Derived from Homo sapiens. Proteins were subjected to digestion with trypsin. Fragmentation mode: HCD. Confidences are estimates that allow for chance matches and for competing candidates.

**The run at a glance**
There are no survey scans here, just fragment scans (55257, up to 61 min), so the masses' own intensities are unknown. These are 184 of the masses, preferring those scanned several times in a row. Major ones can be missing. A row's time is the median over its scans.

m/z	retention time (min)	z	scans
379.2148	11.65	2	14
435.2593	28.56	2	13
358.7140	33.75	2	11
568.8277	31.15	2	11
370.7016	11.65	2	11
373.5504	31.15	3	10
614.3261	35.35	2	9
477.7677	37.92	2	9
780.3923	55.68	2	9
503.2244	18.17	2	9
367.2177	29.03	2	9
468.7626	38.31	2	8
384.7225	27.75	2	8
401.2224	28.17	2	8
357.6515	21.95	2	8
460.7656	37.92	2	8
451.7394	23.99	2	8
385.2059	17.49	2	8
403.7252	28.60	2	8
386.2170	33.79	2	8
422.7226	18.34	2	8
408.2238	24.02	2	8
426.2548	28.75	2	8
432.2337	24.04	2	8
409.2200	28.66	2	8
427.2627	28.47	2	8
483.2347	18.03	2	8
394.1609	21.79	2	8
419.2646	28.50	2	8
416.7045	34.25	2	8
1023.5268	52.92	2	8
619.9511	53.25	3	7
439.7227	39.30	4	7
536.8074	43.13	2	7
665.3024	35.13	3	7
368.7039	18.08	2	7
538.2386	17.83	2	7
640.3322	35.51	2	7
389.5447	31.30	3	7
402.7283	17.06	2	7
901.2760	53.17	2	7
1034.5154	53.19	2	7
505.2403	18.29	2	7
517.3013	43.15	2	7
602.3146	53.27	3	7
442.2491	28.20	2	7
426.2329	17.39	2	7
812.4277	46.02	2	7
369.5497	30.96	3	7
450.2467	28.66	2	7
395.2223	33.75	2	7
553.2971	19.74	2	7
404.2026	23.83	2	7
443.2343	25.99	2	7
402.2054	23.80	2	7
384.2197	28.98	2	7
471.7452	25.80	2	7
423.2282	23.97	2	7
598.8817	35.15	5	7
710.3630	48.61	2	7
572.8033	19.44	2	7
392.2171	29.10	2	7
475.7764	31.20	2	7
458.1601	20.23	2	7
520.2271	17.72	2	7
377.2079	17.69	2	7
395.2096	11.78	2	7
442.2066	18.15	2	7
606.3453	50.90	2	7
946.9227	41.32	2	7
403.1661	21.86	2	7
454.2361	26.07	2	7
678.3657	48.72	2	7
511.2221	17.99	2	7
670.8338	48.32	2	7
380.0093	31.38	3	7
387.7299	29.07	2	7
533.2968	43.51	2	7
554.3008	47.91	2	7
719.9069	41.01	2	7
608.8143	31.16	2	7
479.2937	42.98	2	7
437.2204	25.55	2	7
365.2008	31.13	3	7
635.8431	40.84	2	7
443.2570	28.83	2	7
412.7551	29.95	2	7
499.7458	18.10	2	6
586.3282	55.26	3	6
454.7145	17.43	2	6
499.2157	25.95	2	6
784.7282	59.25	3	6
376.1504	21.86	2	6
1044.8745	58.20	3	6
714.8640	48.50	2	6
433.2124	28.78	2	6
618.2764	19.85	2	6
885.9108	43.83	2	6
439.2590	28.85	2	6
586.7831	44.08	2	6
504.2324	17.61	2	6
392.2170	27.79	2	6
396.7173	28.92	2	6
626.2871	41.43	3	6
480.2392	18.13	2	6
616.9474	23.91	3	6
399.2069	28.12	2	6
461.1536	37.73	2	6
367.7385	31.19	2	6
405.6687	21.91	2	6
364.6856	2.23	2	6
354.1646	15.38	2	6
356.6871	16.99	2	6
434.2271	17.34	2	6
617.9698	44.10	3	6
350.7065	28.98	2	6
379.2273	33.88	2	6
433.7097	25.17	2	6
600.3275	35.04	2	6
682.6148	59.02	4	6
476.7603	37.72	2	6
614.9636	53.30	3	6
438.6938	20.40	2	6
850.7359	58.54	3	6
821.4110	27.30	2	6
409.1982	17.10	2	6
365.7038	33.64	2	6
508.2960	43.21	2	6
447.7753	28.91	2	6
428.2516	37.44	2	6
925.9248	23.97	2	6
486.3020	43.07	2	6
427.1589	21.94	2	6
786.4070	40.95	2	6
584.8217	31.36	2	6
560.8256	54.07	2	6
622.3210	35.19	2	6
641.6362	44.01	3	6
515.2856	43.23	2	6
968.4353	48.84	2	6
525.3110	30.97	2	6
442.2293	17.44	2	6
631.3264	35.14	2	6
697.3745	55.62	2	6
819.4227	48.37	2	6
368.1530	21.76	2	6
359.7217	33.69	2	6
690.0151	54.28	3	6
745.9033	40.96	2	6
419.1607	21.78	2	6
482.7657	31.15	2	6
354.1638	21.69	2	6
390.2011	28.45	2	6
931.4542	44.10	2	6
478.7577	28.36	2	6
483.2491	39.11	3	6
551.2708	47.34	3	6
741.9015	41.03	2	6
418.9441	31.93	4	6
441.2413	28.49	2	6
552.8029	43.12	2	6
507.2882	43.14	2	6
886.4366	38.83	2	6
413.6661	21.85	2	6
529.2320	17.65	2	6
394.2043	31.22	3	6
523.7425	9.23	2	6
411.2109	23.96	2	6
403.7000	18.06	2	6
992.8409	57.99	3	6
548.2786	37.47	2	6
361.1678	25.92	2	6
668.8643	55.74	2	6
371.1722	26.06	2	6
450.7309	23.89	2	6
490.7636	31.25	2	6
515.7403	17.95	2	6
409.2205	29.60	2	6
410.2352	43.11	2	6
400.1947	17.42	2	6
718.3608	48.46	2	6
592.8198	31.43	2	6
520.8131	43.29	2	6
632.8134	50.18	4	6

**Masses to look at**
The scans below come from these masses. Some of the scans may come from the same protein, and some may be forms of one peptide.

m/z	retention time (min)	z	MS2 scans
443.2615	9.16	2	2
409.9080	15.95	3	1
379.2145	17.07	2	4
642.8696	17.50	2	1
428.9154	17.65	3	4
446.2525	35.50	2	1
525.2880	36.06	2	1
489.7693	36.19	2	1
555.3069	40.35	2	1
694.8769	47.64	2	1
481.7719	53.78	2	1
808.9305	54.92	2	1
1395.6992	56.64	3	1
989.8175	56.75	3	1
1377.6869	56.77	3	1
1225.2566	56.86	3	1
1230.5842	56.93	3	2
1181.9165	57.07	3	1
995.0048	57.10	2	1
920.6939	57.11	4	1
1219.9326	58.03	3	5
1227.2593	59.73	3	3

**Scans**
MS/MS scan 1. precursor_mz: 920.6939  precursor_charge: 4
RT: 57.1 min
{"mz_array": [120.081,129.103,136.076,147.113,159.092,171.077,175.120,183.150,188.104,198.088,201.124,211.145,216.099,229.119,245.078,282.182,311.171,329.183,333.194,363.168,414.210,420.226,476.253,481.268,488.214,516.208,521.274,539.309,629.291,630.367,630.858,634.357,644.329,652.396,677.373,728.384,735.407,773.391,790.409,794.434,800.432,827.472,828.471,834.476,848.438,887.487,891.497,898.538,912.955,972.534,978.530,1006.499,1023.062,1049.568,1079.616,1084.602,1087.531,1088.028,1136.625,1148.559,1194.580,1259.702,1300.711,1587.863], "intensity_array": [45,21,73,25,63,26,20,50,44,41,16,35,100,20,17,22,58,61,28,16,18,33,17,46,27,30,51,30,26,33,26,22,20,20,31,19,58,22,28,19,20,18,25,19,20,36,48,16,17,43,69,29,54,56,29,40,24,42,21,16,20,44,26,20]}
Candidate: NTIFTNVAETSDGGVYWEGIDEPLASGVTITSWK with a sodium ion in place of a proton (+21.982 Da) (unlocalised) (90%)
Peak assignments: {"y1": 147.113, "y2": 333.194, "y3": 420.226, "y4": 521.274, "y5": 634.357, "y6": 735.407, "y7": 834.476, "y8": 891.497, "y9": 978.530, "y10": 1049.568, "y12": 1259.702, "y16^2": 848.438, "y17^2": 912.955, "y19^2": 1087.531, "b2": 216.099, "b3": 329.183, "b4": 476.253, "b7": 790.409, "y1-H2O": 129.103, "b2-H2O": 198.088, "b3-H2O": 311.171, "b7-NH3": 773.391, "a2": 188.104, "PL-CO internal": 183.150, "VT internal": 201.124, "PL internal": 211.145, "PLA internal": 282.182, "FTN internal": 363.168, "Imm-F": 120.081, "Imm-Y": 136.076, "Imm-W": 159.092, "y19^2+i": 1088.028}

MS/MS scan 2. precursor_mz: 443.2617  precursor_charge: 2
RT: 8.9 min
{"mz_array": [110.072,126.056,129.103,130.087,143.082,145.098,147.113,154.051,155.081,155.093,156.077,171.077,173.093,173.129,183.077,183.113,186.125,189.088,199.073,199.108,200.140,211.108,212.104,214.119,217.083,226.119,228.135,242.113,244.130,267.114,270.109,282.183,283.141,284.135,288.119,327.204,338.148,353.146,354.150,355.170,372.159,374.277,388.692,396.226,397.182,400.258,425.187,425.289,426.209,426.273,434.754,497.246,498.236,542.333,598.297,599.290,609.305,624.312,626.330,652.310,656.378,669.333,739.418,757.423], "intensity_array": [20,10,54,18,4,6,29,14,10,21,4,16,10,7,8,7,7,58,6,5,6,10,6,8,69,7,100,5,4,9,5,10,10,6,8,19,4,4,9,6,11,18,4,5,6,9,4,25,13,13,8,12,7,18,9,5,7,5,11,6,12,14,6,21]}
Candidate: KTNPNAIK (90%)
Peak assignments: {"y1": 147.113, "y5": 542.333, "y6": 656.378, "y7": 757.423, "b6": 626.330, "b7": 739.418, "y1-H2O": 129.103, "y1-NH3": 130.087, "b6-NH3": 609.305, "p-NH3^2": 434.754}

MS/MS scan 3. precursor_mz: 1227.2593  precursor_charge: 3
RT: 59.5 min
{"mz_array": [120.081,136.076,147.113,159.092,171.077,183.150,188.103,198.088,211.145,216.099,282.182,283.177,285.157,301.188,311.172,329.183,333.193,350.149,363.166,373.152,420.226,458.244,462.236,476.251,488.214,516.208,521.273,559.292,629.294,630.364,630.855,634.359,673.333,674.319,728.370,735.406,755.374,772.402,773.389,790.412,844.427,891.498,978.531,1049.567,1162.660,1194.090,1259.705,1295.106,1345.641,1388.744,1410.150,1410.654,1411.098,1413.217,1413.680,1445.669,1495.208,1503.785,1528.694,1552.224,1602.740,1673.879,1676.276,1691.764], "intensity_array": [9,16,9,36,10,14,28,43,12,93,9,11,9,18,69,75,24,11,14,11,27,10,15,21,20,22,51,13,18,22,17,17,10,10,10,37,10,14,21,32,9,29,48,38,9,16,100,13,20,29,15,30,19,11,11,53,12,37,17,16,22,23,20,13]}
Same neutral mass as scan 1, at another charge, but 2 min later. A modification may sit on another residue here, which would move the fragments between the two sites. Recurring here: scan 1's y3, y4, y5, y6, y8, y9, y10 and y12.
Candidate: NTIFTNVAETSDGGVYWEGIDEPLASGVTITSWK + a sodium ion in place of a proton (+21.982 Da) (site open) (90%)
Peak assignments: {"y1": 147.113, "y2": 333.193, "y3": 420.226, "y4": 521.273, "y5": 634.359, "y6": 735.406, "y8": 891.498, "y9": 978.531, "y10": 1049.567, "y11": 1162.660, "y12": 1259.705, "y13": 1388.744, "y14": 1503.785, "y16": 1673.879, "y24^2": 1295.106, "y25^2": 1345.641, "y26^2": 1410.150, "y27^2": 1445.669, "y28^2": 1495.208, "y29^2": 1552.224, "y30^2": 1602.740, "y31^2": 1676.276, "b2": 216.099, "b3": 329.183, "b4": 476.251, "b7": 790.412, "b15": 1528.694, "b16": 1691.764, "b2-H2O": 198.088, "b3-H2O": 311.172, "b4-H2O": 458.244, "b5-H2O": 559.292, "b6-H2O": 673.333, "b6-NH3": 674.319, "b7-H2O": 772.402, "b7-NH3": 773.389, "b8-NH3": 844.427, "a2": 188.103, "a3": 301.188, "PL-CO internal": 183.150, "PL internal": 211.145, "PLA internal": 282.182, "NVA internal": 285.157, "YW internal": 350.149, "FTN internal": 363.166, "WEG internal": 373.152, "FTNV internal": 462.236, "Imm-F": 120.081, "Imm-Y": 136.076, "Imm-W": 159.092, "y26^2+i": 1410.654}

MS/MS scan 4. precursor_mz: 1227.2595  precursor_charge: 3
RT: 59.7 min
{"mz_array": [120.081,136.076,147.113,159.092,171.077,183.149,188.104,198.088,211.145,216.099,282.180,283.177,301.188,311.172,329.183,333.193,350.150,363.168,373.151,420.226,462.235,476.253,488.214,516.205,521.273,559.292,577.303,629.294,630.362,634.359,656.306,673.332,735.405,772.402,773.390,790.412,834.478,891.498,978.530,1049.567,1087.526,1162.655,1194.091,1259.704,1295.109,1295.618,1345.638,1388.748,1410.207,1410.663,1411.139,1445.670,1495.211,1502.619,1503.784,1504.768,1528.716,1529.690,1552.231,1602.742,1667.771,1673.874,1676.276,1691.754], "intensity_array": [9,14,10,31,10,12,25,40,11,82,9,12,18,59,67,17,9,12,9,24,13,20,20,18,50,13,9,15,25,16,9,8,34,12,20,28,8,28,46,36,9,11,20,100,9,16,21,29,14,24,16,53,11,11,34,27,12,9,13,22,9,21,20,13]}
The same neutral mass and time as scan 3, whose y16, y24^2, y25^2, y27^2, y28^2, y29^2, y30^2 and y31^2 are here too. So it is probably the same peptide, although on its own this scan gives no match.
Candidate: no confident match

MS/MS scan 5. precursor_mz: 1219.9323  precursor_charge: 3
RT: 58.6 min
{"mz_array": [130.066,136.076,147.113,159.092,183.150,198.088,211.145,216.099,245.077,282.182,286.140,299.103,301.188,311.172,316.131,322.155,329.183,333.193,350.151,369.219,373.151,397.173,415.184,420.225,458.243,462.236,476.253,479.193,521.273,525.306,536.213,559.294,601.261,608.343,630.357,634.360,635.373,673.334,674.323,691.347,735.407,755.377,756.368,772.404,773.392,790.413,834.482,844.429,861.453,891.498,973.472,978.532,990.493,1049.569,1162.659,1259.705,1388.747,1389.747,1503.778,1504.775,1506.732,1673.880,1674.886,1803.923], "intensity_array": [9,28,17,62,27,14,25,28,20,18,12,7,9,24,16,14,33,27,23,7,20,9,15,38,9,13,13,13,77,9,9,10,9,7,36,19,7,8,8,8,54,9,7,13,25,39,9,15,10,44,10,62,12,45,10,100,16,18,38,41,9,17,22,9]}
Against scan 1, the neutral mass is about 21.97 Da lighter. Shared peaks include that scan's y4, y5, y6, y7, y8, y9, y10 and y12.
Candidate: NTIFTNVAETSDGGVYWEGIDEPLASGVTITSWK (99%)
Peak assignments: {"y1": 147.113, "y2": 333.193, "y3": 420.225, "y4": 521.273, "y5": 634.360, "y6": 735.407, "y7": 834.482, "y8": 891.498, "y9": 978.532, "y10": 1049.569, "y11": 1162.659, "y12": 1259.705, "y12^2": 630.357, "y13": 1388.747, "y14": 1503.778, "y16": 1673.880, "b2": 216.099, "b3": 329.183, "b4": 476.253, "b6": 691.347, "b7": 790.413, "b8": 861.453, "b9": 990.493, "b2-H2O": 198.088, "b3-H2O": 311.172, "b4-H2O": 458.243, "b5-H2O": 559.294, "b6-H2O": 673.334, "b6-NH3": 674.323, "b7-H2O": 772.404, "b7-NH3": 773.392, "b8-NH3": 844.429, "b9-NH3": 973.472, "a3": 301.188, "PL-CO internal": 183.150, "PL internal": 211.145, "DE internal": 245.077, "PLA internal": 282.182, "GID internal": 286.140, "WE internal": 316.131, "YW-CO internal": 322.155, "YW internal": 350.151, "WEG internal": 373.151, "EGID internal": 415.184, "FTNV internal": 462.236, "YWE internal": 479.193, "PLASGV internal": 525.306, "YWEG internal": 536.213, "Imm-Y": 136.076, "Imm-W": 159.092, "y13+i": 1389.747, "y14+i": 1504.775, "y16+i": 1674.886}

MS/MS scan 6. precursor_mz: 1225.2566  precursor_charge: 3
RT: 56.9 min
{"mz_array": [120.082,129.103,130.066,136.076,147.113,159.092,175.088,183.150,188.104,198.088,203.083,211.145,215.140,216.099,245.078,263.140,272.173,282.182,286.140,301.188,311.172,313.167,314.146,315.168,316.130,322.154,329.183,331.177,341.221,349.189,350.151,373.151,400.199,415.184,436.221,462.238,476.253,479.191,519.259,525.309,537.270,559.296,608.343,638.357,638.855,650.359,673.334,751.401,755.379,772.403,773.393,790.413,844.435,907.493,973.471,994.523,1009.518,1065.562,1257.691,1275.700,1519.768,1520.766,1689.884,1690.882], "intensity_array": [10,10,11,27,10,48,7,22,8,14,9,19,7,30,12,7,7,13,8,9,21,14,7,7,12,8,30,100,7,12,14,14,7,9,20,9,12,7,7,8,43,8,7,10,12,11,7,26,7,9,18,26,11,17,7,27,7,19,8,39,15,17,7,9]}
Candidate: NTIFTNVAETSDGGVYWEGIDEPLASGVTITSW(ox)K (40%)
Peak assignments: {"y1": 147.113, "y2": 349.189, "y3": 436.221, "y4": 537.270, "y5": 650.359, "y6": 751.401, "y8": 907.493, "y9": 994.523, "y10": 1065.562, "y12": 1275.700, "y12^2": 638.357, "y14": 1519.768, "y16": 1689.884, "b2": 216.099, "b3": 329.183, "b4": 476.253, "b7": 790.413, "y1-H2O": 129.103, "y2-H2O": 331.177, "y4-H2O": 519.259, "y12-H2O": 1257.691, "b2-H2O": 198.088, "b3-H2O": 311.172, "b6-H2O": 673.334, "b7-H2O": 772.403, "b7-NH3": 773.393, "b9-NH3": 973.471, "a2": 188.104, "a3": 301.188, "PL-CO internal": 183.150, "PL internal": 211.145, "TI internal": 215.140, "DE internal": 245.078, "VY internal": 263.140, "PLA internal": 282.182, "GID internal": 286.140, "TNV internal": 315.168, "WE internal": 316.130, "YW-CO internal": 322.154, "YW internal": 350.151, "WEG internal": 373.151, "EGID internal": 415.184, "FTNV internal": 462.238, "YWE internal": 479.191, "PLASGV internal": 525.309, "Imm-F": 120.082, "Imm-Y": 136.076, "Imm-W": 159.092, "y12^2+i": 638.855, "y14+i": 1520.766, "y16+i": 1690.882}

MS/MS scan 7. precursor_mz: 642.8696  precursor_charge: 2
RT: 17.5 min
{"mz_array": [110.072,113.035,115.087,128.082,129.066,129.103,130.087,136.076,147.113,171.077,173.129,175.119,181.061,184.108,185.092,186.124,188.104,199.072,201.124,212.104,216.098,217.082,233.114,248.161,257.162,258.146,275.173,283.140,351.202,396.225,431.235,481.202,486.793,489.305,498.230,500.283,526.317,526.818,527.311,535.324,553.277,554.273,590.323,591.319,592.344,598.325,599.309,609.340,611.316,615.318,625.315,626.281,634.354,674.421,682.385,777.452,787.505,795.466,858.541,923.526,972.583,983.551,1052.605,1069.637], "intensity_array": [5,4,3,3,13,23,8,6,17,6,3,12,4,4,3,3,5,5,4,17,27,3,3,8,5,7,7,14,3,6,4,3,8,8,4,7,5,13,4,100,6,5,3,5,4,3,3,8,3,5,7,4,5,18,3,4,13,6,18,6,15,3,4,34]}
Candidate: TNPNAIK(cam)TIQK (90%)
Peak assignments: {"y1": 147.113, "y2": 275.173, "y4": 489.305, "y5": 674.421, "y6": 787.505, "y7": 858.541, "y8": 972.583, "y8^2": 486.793, "y9": 1069.637, "y9^2": 535.324, "y10^2": 592.344, "b2": 216.098, "b5": 498.230, "b6": 611.316, "y1-H2O": 129.103, "y1-NH3": 130.087, "y2-H2O": 257.162, "y2-NH3": 258.146, "y9-NH3": 1052.605, "y9-H2O^2": 526.317, "b2-NH3": 199.072, "b5-NH3": 481.202, "a2": 188.104, "p-NH3^2": 634.354, "NP-CO internal": 184.108, "NP internal": 212.104, "PNA internal": 283.140, "PNAI internal": 396.225, "PNAIK(cam)T internal": 682.385}

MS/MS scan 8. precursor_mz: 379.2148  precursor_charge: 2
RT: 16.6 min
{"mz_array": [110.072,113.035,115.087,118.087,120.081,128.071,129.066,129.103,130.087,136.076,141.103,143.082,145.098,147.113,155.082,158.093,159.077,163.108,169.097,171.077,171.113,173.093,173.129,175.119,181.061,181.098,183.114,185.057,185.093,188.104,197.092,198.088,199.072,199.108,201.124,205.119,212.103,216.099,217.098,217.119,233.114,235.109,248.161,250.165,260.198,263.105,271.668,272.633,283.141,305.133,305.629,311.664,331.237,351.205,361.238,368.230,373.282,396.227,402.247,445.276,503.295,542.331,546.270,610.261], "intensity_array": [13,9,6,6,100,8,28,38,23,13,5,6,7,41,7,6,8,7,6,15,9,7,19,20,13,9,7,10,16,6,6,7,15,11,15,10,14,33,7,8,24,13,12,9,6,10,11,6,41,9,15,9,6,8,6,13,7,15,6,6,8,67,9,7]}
Relative to scan 7, the neutral mass is about 527.31 Da lighter. The peaks in common include scan 7's b2 and y1. Moved by the same mass, divided by the ion's charge: that scan's y6 to 260.198 (y2 here), y7 to 331.237 (y3 here), y8 to 445.276 (y4 here), y9 to 542.331 (y5 here), y9^2 to 271.668 (y5^2 here).
Candidate: TNPNAIK (98%)
Peak assignments: {"y1": 147.113, "y2": 260.198, "y3": 331.237, "y4": 445.276, "y5": 542.331, "y5^2": 271.668, "b2": 216.099, "y1-H2O": 129.103, "y1-NH3": 130.087, "b2-H2O": 198.088, "b2-NH3": 199.072, "a2": 188.104, "PNA internal": 283.141, "PNAI internal": 396.227}

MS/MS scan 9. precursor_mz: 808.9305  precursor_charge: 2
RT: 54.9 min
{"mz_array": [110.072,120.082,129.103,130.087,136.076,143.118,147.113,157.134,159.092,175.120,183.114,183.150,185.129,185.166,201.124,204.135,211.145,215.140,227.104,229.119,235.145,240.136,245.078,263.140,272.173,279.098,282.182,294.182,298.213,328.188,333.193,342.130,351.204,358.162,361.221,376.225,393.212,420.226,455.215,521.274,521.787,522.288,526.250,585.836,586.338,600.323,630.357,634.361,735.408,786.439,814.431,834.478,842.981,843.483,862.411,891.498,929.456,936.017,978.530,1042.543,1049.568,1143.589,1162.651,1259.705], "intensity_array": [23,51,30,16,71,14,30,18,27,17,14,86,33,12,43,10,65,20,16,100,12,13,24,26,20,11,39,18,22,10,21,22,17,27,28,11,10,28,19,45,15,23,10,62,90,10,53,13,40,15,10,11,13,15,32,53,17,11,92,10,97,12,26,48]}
Against scan 5, this peptide measures about 2040.93 Da lighter. The peaks in common include scan 5's y6, y7, y8, y9, y10, y11, y12 and y12^2.
Candidate: IDEPLASGVTITSWK (99%)
Peak assignments: {"y1": 147.113, "y2": 333.193, "y3": 420.226, "y4": 521.274, "y5": 634.361, "y6": 735.408, "y7": 834.478, "y8": 891.498, "y9": 978.530, "y10": 1049.568, "y11": 1162.651, "y12": 1259.705, "y12^2": 630.357, "b2": 229.119, "b3": 358.162, "b4": 455.215, "y1-H2O": 129.103, "y1-NH3": 130.087, "a2": 201.124, "LA-CO internal": 157.134, "PL-CO internal": 183.150, "LA internal": 185.129, "PL internal": 211.145, "TI internal": 215.140, "EP internal": 227.104, "DE internal": 245.078, "PLA internal": 282.182, "DEP internal": 342.130, "Imm-W": 159.092}

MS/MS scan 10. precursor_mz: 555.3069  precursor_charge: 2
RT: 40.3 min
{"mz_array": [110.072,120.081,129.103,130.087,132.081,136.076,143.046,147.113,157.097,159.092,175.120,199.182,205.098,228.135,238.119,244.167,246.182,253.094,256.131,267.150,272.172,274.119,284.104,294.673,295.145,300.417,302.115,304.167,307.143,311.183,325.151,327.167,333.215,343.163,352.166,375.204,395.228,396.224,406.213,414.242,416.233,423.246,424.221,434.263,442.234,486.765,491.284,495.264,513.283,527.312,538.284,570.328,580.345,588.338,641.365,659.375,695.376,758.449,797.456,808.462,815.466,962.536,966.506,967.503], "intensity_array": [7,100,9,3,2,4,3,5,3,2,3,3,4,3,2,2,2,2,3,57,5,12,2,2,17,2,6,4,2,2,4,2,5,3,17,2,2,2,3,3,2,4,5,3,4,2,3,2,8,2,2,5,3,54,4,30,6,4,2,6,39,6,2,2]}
Candidate: FFGVAPGTSVK (99%)
Peak assignments: {"y1": 147.113, "y2": 246.182, "y3": 333.215, "y4": 434.263, "y5": 491.284, "y6": 588.338, "y6^2": 294.673, "y7": 659.375, "y8": 758.449, "y9": 815.466, "y10": 962.536, "b2": 295.145, "b3": 352.166, "y1-H2O": 129.103, "y1-NH3": 130.087, "y6-H2O": 570.328, "y7-H2O": 641.365, "y9-H2O": 797.456, "a2": 267.150, "GV internal": 157.097, "FG internal": 205.098, "GVA internal": 228.135, "PGT-H2O internal": 238.119, "PGT internal": 256.131, "FGV internal": 304.167, "APGT internal": 327.167, "PGTS internal": 343.163, "FGVA internal": 375.204, "PGTSV internal": 442.234, "Imm-F": 120.081}

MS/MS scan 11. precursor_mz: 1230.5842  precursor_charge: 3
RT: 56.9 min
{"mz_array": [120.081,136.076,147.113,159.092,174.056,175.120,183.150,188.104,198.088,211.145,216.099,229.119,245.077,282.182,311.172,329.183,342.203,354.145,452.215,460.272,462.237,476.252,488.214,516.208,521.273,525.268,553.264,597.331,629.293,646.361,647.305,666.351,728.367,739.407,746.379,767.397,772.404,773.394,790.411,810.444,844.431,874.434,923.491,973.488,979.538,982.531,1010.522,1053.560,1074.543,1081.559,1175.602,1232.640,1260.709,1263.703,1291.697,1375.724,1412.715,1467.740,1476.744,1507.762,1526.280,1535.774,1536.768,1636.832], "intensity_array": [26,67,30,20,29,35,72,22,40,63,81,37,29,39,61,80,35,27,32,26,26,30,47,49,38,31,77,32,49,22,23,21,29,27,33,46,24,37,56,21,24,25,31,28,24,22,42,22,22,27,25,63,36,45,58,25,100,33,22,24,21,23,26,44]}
Candidate: NTIFTNVAETSDGGVYWEGIDEPLASGVTITSW(diox)K (40%)
Peak assignments: {"y1": 147.113, "y3": 452.215, "y4": 553.264, "y5": 666.351, "y6": 767.397, "y8": 923.491, "y9": 1010.522, "y10": 1081.559, "y12": 1291.697, "y14": 1535.774, "b2": 216.099, "b3": 329.183, "b4": 476.252, "b7": 790.411, "b2-H2O": 198.088, "b3-H2O": 311.172, "b7-H2O": 772.404, "b8-NH3": 844.431, "a2": 188.104, "PL-CO internal": 183.150, "PL internal": 211.145, "ID internal": 229.119, "DE internal": 245.077, "PLA internal": 282.182, "FTNV internal": 462.237, "Imm-F": 120.081, "Imm-Y": 136.076, "Imm-W": 159.092, "y14+i": 1536.768}

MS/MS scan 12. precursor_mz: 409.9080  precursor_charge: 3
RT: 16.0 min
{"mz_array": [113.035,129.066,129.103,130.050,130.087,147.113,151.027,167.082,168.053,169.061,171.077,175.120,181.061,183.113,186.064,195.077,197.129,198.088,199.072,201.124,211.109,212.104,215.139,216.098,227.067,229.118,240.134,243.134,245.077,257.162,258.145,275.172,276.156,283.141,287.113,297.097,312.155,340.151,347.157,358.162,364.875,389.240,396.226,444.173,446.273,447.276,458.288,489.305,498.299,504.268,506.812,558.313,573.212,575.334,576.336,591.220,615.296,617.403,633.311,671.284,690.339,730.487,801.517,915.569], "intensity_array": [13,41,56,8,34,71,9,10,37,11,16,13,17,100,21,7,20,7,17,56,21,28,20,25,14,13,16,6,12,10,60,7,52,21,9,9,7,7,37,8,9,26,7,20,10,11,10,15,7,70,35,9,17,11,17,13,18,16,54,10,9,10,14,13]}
Compared with scan 7, the neutral mass is about 57.02 Da lighter. Shared peaks include that scan's b2, y1, y2 and y4. Moved by the same mass, divided by the ion's charge: scan 7's y5 to 617.403, y6 to 730.487, y7 to 801.517, y8 to 915.569, y8^2 to 458.288.
Candidate: TNPNAIKTIQK (99%)
Peak assignments: {"y1": 147.113, "y2": 275.172, "y4": 489.305, "y5": 617.403, "y6": 730.487, "y7": 801.517, "y8": 915.569, "y8^2": 458.288, "y9^2": 506.812, "b2": 216.098, "y1-H2O": 129.103, "y1-NH3": 130.087, "y2-H2O": 257.162, "y2-NH3": 258.145, "y9-NH3^2": 498.299, "b2-H2O": 198.088, "b2-NH3": 199.072, "PNA internal": 283.141, "PNAI internal": 396.226}

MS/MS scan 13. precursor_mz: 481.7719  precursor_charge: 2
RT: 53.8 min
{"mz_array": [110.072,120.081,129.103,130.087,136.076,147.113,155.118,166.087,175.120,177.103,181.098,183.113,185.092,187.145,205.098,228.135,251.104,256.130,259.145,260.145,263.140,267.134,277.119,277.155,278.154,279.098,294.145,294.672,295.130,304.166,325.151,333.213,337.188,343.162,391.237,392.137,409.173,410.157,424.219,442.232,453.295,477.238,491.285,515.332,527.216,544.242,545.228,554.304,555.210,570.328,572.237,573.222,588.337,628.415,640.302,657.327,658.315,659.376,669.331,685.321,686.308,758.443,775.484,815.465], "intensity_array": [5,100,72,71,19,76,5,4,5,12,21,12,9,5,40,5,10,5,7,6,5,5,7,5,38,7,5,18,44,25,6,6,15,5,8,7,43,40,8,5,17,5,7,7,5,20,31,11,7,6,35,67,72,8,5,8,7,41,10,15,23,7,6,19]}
Compared with scan 10, the neutral mass is about 147.07 Da lighter. Recurring here: that scan's y1, y3, y5, y6, y6^2, y7, y8 and y9. Moved by the same mass: that scan's b3 to 205.098 (b2 here).
Candidate: FGVAPGTSVK (99%)
Peak assignments: {"y1": 147.113, "y3": 333.213, "y5": 491.285, "y6": 588.337, "y6^2": 294.672, "y7": 659.376, "y8": 758.443, "y9": 815.465, "b2": 205.098, "b3": 304.166, "y1-H2O": 129.103, "y1-NH3": 130.087, "y6-H2O": 570.328, "a2": 177.103, "GVA internal": 228.135, "PGT internal": 256.130, "PGTS internal": 343.162, "PGTSV internal": 442.232, "Imm-F": 120.081}

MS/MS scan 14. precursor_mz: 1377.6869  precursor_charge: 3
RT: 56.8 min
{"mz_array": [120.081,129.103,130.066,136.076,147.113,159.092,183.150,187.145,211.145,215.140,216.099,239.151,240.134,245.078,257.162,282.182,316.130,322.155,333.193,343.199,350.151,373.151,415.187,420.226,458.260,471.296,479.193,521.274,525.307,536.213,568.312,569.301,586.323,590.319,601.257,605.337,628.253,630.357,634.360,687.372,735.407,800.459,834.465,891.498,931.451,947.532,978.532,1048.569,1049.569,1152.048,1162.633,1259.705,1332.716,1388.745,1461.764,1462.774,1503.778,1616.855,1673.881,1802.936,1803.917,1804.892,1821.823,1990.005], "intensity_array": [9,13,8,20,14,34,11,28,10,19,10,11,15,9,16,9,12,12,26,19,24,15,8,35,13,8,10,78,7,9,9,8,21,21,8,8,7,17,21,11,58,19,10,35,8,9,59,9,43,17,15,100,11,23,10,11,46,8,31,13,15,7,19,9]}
Candidate: TIQKN(deam)TIFTNVAETSDGGVYWEGIDEPLASGVTITSWK via the M+2 peak (90%)
Peak assignments: {"y1": 147.113, "y2": 333.193, "y3": 420.226, "y4": 521.274, "y5": 634.360, "y6": 735.407, "y8": 891.498, "y9": 978.532, "y10": 1049.569, "y12": 1259.705, "y12^2": 630.357, "y13": 1388.745, "y14": 1503.778, "y15": 1616.855, "y16": 1673.881, "y17": 1802.936, "b2": 215.140, "b3": 343.199, "b4": 471.296, "b5": 586.323, "b6": 687.372, "b7": 800.459, "b8": 947.532, "b9": 1048.569, "b12": 1332.716, "b13": 1461.764, "b34^2": 1804.892, "y1-H2O": 129.103, "b5-H2O": 568.312, "b5-NH3": 569.301, "b18-NH3^2": 931.451, "a2": 187.145, "PL-CO internal": 183.150, "PL internal": 211.145, "TN internal": 216.099, "DE internal": 245.078, "QK internal": 257.162, "PLA internal": 282.182, "WE internal": 316.130, "YW-CO internal": 322.155, "YW internal": 350.151, "WEG internal": 373.151, "EGID internal": 415.187, "KN(deam)TI internal": 458.260, "YWE internal": 479.193, "PLASGV internal": 525.307, "YWEG internal": 536.213, "Imm-F": 120.081, "Imm-Y": 136.076, "Imm-W": 159.092, "b13+i": 1462.774}

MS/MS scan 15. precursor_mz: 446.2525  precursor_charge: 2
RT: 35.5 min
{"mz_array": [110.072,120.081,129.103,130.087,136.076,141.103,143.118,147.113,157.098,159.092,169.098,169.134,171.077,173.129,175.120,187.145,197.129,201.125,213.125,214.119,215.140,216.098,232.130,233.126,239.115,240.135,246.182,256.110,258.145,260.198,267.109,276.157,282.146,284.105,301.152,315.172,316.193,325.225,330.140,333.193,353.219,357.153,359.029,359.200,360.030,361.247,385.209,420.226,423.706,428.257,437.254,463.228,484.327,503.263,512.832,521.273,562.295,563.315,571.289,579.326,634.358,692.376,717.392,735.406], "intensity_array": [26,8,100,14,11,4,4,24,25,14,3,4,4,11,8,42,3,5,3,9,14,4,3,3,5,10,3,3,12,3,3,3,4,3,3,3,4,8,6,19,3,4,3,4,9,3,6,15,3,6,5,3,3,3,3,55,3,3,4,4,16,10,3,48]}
Relative to scan 9, the neutral mass is about 725.36 Da lighter. Recurring here: scan 9's y1, y2, y3, y4, y5 and y6.
Candidate: GVTITSWK (99%)
Peak assignments: {"y1": 147.113, "y2": 333.193, "y3": 420.226, "y4": 521.273, "y5": 634.358, "y6": 735.406, "b2": 157.098, "b3": 258.145, "y1-NH3": 130.087, "y4-H2O": 503.263, "y6-H2O": 717.392, "y6-H2O^2": 359.200, "b3-H2O": 240.135, "b4-H2O": 353.219, "a2": 129.103, "VT-CO internal": 173.129, "TI-CO internal": 187.145, "TI-H2O internal": 197.129, "VT internal": 201.125, "TI internal": 215.140, "Imm-W": 159.092}

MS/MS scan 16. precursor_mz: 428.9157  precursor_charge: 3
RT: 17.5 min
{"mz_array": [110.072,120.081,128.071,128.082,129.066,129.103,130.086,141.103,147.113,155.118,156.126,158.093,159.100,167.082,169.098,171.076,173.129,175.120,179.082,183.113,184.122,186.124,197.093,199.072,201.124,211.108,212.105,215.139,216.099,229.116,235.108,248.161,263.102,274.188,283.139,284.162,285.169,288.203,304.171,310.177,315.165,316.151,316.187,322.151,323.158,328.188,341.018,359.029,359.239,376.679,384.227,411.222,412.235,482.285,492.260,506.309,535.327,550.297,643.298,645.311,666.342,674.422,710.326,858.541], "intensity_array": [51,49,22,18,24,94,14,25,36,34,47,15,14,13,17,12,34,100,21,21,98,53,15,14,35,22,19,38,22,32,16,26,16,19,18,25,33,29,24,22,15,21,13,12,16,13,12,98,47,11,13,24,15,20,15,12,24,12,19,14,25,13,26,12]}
Candidate: TNPNAIK(cam)TIQK (30%)
Peak assignments: {"y1": 147.113, "y5": 674.422, "y7": 858.541, "y9^2": 535.327, "b2": 216.099, "y1-H2O": 129.103, "y1-NH3": 130.086, "b2-NH3": 199.072}

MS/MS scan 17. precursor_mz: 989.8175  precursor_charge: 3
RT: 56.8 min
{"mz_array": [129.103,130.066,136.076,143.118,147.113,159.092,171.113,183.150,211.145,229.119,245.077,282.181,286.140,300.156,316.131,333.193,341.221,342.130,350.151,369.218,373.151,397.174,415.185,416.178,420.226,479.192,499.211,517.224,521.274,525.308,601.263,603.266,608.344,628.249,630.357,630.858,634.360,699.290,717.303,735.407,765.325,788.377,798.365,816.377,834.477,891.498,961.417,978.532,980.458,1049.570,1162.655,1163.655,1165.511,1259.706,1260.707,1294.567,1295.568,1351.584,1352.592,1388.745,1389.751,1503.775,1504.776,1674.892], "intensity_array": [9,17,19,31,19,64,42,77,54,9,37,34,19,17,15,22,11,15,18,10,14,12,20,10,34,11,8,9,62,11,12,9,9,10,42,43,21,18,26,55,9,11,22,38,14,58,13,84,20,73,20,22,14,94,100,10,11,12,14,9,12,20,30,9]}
Against scan 5, the neutral mass is about 690.34 Da lighter. The peaks in common include scan 5's y8, y9, y10, y11, y12, y12^2, y13 and y14. Moved by the same mass: scan 5's b8 to 171.113 (b2 here), b9 to 300.156 (b3 here).
Candidate: VAETSDGGVYWEGIDEPLASGVTITSWK (99%)
Peak assignments: {"y1": 147.113, "y2": 333.193, "y3": 420.226, "y4": 521.274, "y5": 634.360, "y6": 735.407, "y7": 834.477, "y8": 891.498, "y9": 978.532, "y10": 1049.570, "y11": 1162.655, "y12": 1259.706, "y12^2": 630.357, "y13": 1388.745, "y14": 1503.775, "b2": 171.113, "b3": 300.156, "b6": 603.266, "b8": 717.303, "b9": 816.377, "b11": 1165.511, "b12": 1294.567, "b13": 1351.584, "y1-H2O": 129.103, "b8-H2O": 699.290, "b9-H2O": 798.365, "a2": 143.118, "a9": 788.377, "PL-CO internal": 183.150, "PL internal": 211.145, "ID internal": 229.119, "DE internal": 245.077, "PLA internal": 282.181, "GID internal": 286.140, "WE internal": 316.131, "DEP internal": 342.130, "YW internal": 350.151, "PLAS internal": 369.218, "WEG internal": 373.151, "EGID internal": 415.185, "YWE internal": 479.192, "PLASGV internal": 525.308, "Imm-Y": 136.076, "Imm-W": 159.092, "y12^2+i": 630.858, "y11+i": 1163.655, "y12+i": 1260.707, "b12+i": 1295.568, "b13+i": 1352.592, "y13+i": 1389.751, "y14+i": 1504.776}

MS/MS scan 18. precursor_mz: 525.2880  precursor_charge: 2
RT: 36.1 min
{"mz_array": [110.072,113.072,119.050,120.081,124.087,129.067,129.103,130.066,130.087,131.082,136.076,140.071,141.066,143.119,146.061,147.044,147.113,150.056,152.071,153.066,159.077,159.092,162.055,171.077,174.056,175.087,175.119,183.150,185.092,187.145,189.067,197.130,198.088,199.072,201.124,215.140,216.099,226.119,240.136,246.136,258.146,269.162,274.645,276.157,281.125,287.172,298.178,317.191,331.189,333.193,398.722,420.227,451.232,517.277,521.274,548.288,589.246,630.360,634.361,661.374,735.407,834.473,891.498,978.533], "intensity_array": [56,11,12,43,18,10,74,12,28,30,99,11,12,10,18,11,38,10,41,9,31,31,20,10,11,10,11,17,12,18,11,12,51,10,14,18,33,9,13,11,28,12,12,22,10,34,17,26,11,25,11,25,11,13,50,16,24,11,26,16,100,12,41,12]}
Against scan 15, the neutral mass is about 158.07 Da heavier. Recurring here: scan 15's y1, y2, y3, y4, y5 and y6.
Candidate: ASGVTITSWK (99%)
Peak assignments: {"y1": 147.113, "y2": 333.193, "y3": 420.227, "y4": 521.274, "y5": 634.361, "y6": 735.407, "y7": 834.473, "y8": 891.498, "y9": 978.533, "b2": 159.077, "b3": 216.099, "y1-H2O": 129.103, "y1-NH3": 130.087, "b2-H2O": 141.066, "b3-H2O": 198.088, "a2": 131.082, "GVT-H2O internal": 240.136, "GVT internal": 258.146, "Imm-W": 159.092}

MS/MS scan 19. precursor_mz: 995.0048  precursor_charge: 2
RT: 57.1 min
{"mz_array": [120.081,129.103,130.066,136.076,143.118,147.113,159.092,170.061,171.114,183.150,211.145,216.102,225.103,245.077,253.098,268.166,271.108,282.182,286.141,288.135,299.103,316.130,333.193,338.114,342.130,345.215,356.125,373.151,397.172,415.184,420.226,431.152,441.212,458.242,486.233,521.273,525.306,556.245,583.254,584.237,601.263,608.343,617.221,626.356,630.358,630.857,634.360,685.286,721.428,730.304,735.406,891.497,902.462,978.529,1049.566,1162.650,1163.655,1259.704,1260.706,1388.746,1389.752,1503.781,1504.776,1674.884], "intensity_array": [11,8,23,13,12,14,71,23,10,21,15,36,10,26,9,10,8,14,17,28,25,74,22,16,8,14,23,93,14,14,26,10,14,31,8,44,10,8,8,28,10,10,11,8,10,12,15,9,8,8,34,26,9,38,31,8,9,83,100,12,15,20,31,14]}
Relative to scan 9, the neutral mass is about 372.15 Da heavier. Recurring here: scan 9's y5, y6, y8, y9, y10, y11, y12 and y12^2. Shifted by that mass: that scan's b2 to 601.263 (b5 here), b3 to 730.304 (b6 here).
Candidate: WEGIDEPLASGVTITSWK (99%)
Peak assignments: {"y1": 147.113, "y2": 333.193, "y3": 420.226, "y4": 521.273, "y5": 634.360, "y6": 735.406, "y8": 891.497, "y9": 978.529, "y10": 1049.566, "y11": 1162.650, "y12": 1259.704, "y12^2": 630.358, "y13": 1388.746, "y14": 1503.781, "b2": 316.130, "b3": 373.151, "b4": 486.233, "b5": 601.263, "b6": 730.304, "y1-H2O": 129.103, "b5-H2O": 583.254, "a2": 288.135, "a4": 458.242, "GI-CO internal": 143.118, "GI internal": 171.114, "PL-CO internal": 183.150, "PL internal": 211.145, "DE internal": 245.077, "PLA internal": 282.182, "GID internal": 286.141, "DEP internal": 342.130, "EGID internal": 415.184, "PLASGV internal": 525.306, "Imm-W": 159.092, "y12^2+i": 630.857, "y11+i": 1163.655, "y12+i": 1260.706, "y13+i": 1389.752, "y14+i": 1504.776}

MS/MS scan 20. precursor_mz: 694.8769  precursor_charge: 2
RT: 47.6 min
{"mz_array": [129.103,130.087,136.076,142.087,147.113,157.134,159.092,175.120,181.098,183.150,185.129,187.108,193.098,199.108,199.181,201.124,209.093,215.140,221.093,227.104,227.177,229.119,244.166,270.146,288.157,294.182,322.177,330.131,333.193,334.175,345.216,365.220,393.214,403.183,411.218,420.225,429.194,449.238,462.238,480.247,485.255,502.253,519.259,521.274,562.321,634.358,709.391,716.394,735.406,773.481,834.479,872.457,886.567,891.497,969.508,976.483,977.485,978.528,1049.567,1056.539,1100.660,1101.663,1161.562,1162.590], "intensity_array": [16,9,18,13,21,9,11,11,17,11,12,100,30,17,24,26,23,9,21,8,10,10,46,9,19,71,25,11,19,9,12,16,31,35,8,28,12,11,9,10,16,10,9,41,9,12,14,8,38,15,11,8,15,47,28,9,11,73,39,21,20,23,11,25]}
Against scan 9, this peptide measures about 228.11 Da lighter. The peaks in common include that scan's y3, y4, y5, y6, y7, y8, y9 and y10. Shifted by that mass: that scan's b4 to 227.104 (b2 here).
Candidate: EPLASGVTITSWK (99%)
Peak assignments: {"y1": 147.113, "y2": 333.193, "y3": 420.225, "y4": 521.274, "y5": 634.358, "y6": 735.406, "y7": 834.479, "y8": 891.497, "y9": 978.528, "y10": 1049.567, "b2": 227.104, "y1-H2O": 129.103, "y1-NH3": 130.087, "b2-H2O": 209.093, "b3-H2O": 322.177, "b4-H2O": 393.214, "b5-H2O": 480.247, "a2": 199.108, "Imm-W": 159.092}

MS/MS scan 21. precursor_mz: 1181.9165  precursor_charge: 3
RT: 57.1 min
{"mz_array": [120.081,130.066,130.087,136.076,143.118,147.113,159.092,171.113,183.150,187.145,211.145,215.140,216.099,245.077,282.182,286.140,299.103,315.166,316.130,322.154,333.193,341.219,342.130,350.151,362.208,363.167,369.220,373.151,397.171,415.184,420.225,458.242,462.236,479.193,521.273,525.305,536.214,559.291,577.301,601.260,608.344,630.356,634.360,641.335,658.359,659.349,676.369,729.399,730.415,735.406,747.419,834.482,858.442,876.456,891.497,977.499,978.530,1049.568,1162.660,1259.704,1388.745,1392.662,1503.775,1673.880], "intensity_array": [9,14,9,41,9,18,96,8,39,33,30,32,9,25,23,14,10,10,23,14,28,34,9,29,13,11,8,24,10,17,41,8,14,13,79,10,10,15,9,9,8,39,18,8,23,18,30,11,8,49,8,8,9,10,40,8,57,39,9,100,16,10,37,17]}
Relative to scan 5, the neutral mass is about 114.05 Da lighter. Shared peaks include scan 5's y9, y10, y11, y12, y12^2, y13, y14 and y16. Shifted by that mass: that scan's b3 to 215.140 (b2 here), b4 to 362.208 (b3 here), b6 to 577.301 (b5 here), b7 to 676.369 (b6 here), b9 to 876.456 (b8 here).
Candidate: TIFTNVAETSDGGVYWEGIDEPLASGVTITSWK (99%)
Peak assignments: {"y1": 147.113, "y2": 333.193, "y3": 420.225, "y4": 521.273, "y5": 634.360, "y6": 735.406, "y7": 834.482, "y8": 891.497, "y9": 978.530, "y10": 1049.568, "y11": 1162.660, "y12": 1259.704, "y12^2": 630.356, "y13": 1388.745, "y14": 1503.775, "y16": 1673.880, "b2": 215.140, "b3": 362.208, "b5": 577.301, "b6": 676.369, "b8": 876.456, "b9": 977.499, "b14": 1392.662, "y1-NH3": 130.087, "b5-H2O": 559.291, "b6-H2O": 658.359, "b7-H2O": 729.399, "b8-H2O": 858.442, "a2": 187.145, "VA-CO internal": 143.118, "VA internal": 171.113, "PL-CO internal": 183.150, "PL internal": 211.145, "TN internal": 216.099, "DE internal": 245.077, "PLA internal": 282.182, "GID internal": 286.140, "TNV internal": 315.166, "WE internal": 316.130, "YW-CO internal": 322.154, "DEP internal": 342.130, "YW internal": 350.151, "FTN internal": 363.167, "WEG internal": 373.151, "EGID internal": 415.184, "FTNV internal": 462.236, "YWE internal": 479.193, "PLASGV internal": 525.305, "YWEG internal": 536.214, "Imm-F": 120.081, "Imm-Y": 136.076, "Imm-W": 159.092}

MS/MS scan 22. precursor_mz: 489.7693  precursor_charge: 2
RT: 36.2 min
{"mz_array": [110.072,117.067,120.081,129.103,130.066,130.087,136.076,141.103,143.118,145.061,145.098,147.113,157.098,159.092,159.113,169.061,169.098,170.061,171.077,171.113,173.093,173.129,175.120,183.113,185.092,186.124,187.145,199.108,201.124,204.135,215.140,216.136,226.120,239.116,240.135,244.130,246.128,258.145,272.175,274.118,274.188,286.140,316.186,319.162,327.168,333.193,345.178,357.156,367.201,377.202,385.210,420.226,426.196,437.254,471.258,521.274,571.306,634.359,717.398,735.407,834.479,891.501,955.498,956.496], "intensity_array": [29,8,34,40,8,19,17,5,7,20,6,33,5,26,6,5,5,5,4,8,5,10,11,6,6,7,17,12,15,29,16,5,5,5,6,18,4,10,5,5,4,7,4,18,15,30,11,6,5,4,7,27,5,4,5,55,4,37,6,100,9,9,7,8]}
Against scan 18, this peptide measures about 71.04 Da lighter. Shared peaks include that scan's y1, y2, y3, y4, y5, y6, y7 and y8. Moved by the same mass: that scan's b3 to 145.061 (b2 here).
Candidate: SGVTITSWK (99%)
Peak assignments: {"y1": 147.113, "y2": 333.193, "y3": 420.226, "y4": 521.274, "y5": 634.359, "y6": 735.407, "y7": 834.479, "y8": 891.501, "b2": 145.061, "b3": 244.130, "b4": 345.178, "y1-H2O": 129.103, "y1-NH3": 130.087, "y6-H2O": 717.398, "b3-H2O": 226.120, "b4-H2O": 327.168, "a2": 117.067, "a3": 216.136, "GV internal": 157.098, "VT-CO internal": 173.129, "VT-H2O internal": 183.113, "TI-CO internal": 187.145, "VT internal": 201.124, "TI internal": 215.140, "GVT-H2O internal": 240.135, "GVT internal": 258.145, "SW internal": 274.118, "TIT internal": 316.186, "Imm-W": 159.092}

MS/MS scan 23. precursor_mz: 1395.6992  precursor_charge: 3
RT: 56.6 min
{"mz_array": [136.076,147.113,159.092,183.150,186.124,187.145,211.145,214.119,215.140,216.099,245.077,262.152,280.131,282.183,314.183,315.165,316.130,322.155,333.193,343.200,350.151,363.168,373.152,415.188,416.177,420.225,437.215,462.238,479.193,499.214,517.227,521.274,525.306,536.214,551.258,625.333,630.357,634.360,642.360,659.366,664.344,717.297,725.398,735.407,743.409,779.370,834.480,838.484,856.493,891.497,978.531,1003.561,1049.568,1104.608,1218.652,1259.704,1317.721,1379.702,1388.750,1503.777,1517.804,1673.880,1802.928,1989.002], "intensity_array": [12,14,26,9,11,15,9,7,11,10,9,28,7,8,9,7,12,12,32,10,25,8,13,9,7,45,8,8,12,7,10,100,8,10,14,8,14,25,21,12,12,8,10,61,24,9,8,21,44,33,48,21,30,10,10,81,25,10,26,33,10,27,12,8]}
Relative to scan 5, this peptide measures about 527.30 Da heavier. Recurring here: that scan's y7, y8, y9, y10, y12, y12^2, y14 and y16. Moved by the same mass: that scan's b2 to 743.409 (b6 here), b3 to 856.493 (b7 here), b4 to 1003.561 (b8 here), b6 to 1218.652 (b10 here), b7 to 1317.721 (b11 here).
Candidate: TIQK(cam)NTIFTNVAETSDGGVYWEGIDEPLASGVTITSWK (75%)
Peak assignments: {"y1": 147.113, "y2": 333.193, "y3": 420.225, "y4": 521.274, "y5": 634.360, "y6": 735.407, "y7": 834.480, "y8": 891.497, "y9": 978.531, "y10": 1049.568, "y12": 1259.704, "y12^2": 630.357, "y14": 1503.777, "y16": 1673.880, "y17": 1802.928, "y18": 1989.002, "b2": 215.140, "b3": 343.200, "b5": 642.360, "b6": 743.409, "b7": 856.493, "b8": 1003.561, "b9": 1104.608, "b10": 1218.652, "b11": 1317.721, "b11^2": 659.366, "b12": 1388.750, "b13": 1517.804, "b5-NH3": 625.333, "b6-H2O": 725.398, "b7-H2O": 838.484, "a2": 187.145, "PL-CO internal": 183.150, "NV-CO internal": 186.124, "PL internal": 211.145, "NV internal": 214.119, "NT internal": 216.099, "DE internal": 245.077, "PLA internal": 282.183, "QK(cam) internal": 314.183, "WE internal": 316.130, "YW-CO internal": 322.155, "YW internal": 350.151, "FTN internal": 363.168, "WEG internal": 373.152, "FTNV internal": 462.238, "YWE internal": 479.193, "PLASGV internal": 525.306, "YWEG internal": 536.214, "Imm-Y": 136.076, "Imm-W": 159.092}

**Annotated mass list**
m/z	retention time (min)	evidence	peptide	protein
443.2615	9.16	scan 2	KTNPNAIK	PCK1
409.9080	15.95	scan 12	TNPNAIKTIQK	PCK1
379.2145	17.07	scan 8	TNPNAIK	PCK1
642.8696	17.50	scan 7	TNPNAIK(cam)TIQK	PCK1
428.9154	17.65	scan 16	TNPNAIK(cam)TIQK (only a guess)	PCK1, if the peptide is right
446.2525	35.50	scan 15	GVTITSWK	PCK1
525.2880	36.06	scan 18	ASGVTITSWK	PCK1
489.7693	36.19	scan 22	SGVTITSWK	PCK1
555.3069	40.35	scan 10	FFGVAPGTSVK	PCK1
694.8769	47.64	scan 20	EPLASGVTITSWK	PCK1
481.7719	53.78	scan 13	FGVAPGTSVK	PCK1
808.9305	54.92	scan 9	IDEPLASGVTITSWK	PCK1
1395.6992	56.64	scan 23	TIQK(cam)NTIFTNVAETSDGGVYWEGIDEPLASGVTITSWK (uncertain)	PCK1, if the peptide is right
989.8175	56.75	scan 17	VAETSDGGVYWEGIDEPLASGVTITSWK	PCK1
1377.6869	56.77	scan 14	TIQKN(deam)TIFTNVAETSDGGVYWEGIDEPLASGVTITSWK via the M+2 peak	PCK1
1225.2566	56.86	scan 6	NTIFTNVAETSDGGVYWEGIDEPLASGVTITSW(ox)K (only a guess)	PCK1, if the peptide is right
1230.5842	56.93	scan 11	NTIFTNVAETSDGGVYWEGIDEPLASGVTITSW(diox)K (only a guess)	PCK1, if the peptide is right
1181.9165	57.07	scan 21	TIFTNVAETSDGGVYWEGIDEPLASGVTITSWK	PCK1
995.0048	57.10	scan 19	WEGIDEPLASGVTITSWK	PCK1
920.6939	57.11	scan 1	NTIFTNVAETSDGGVYWEGIDEPLASGVTITSWK, carrying a sodium ion in place of a proton (+21.982 Da) at an undetermined site	PCK1
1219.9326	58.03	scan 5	NTIFTNVAETSDGGVYWEGIDEPLASGVTITSWK	PCK1
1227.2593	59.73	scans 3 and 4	NTIFTNVAETSDGGVYWEGIDEPLASGVTITSWK and a sodium ion in place of a proton (+21.982 Da), position not fixed by the fragments	PCK1

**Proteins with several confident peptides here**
- Scans 1, 2, 3, 5, 7, 8, 9, 10, 12, 13, 14, 15, 17, 18, 19, 20, 21 and 22: 15 peptides of Phosphoenolpyruvate carboxykinase, cytosolic [GTP] (PCK1, P35558). These scans cover residues 332-387 of its 622 residues. Scans 6, 11, 16 and 23 may belong here too.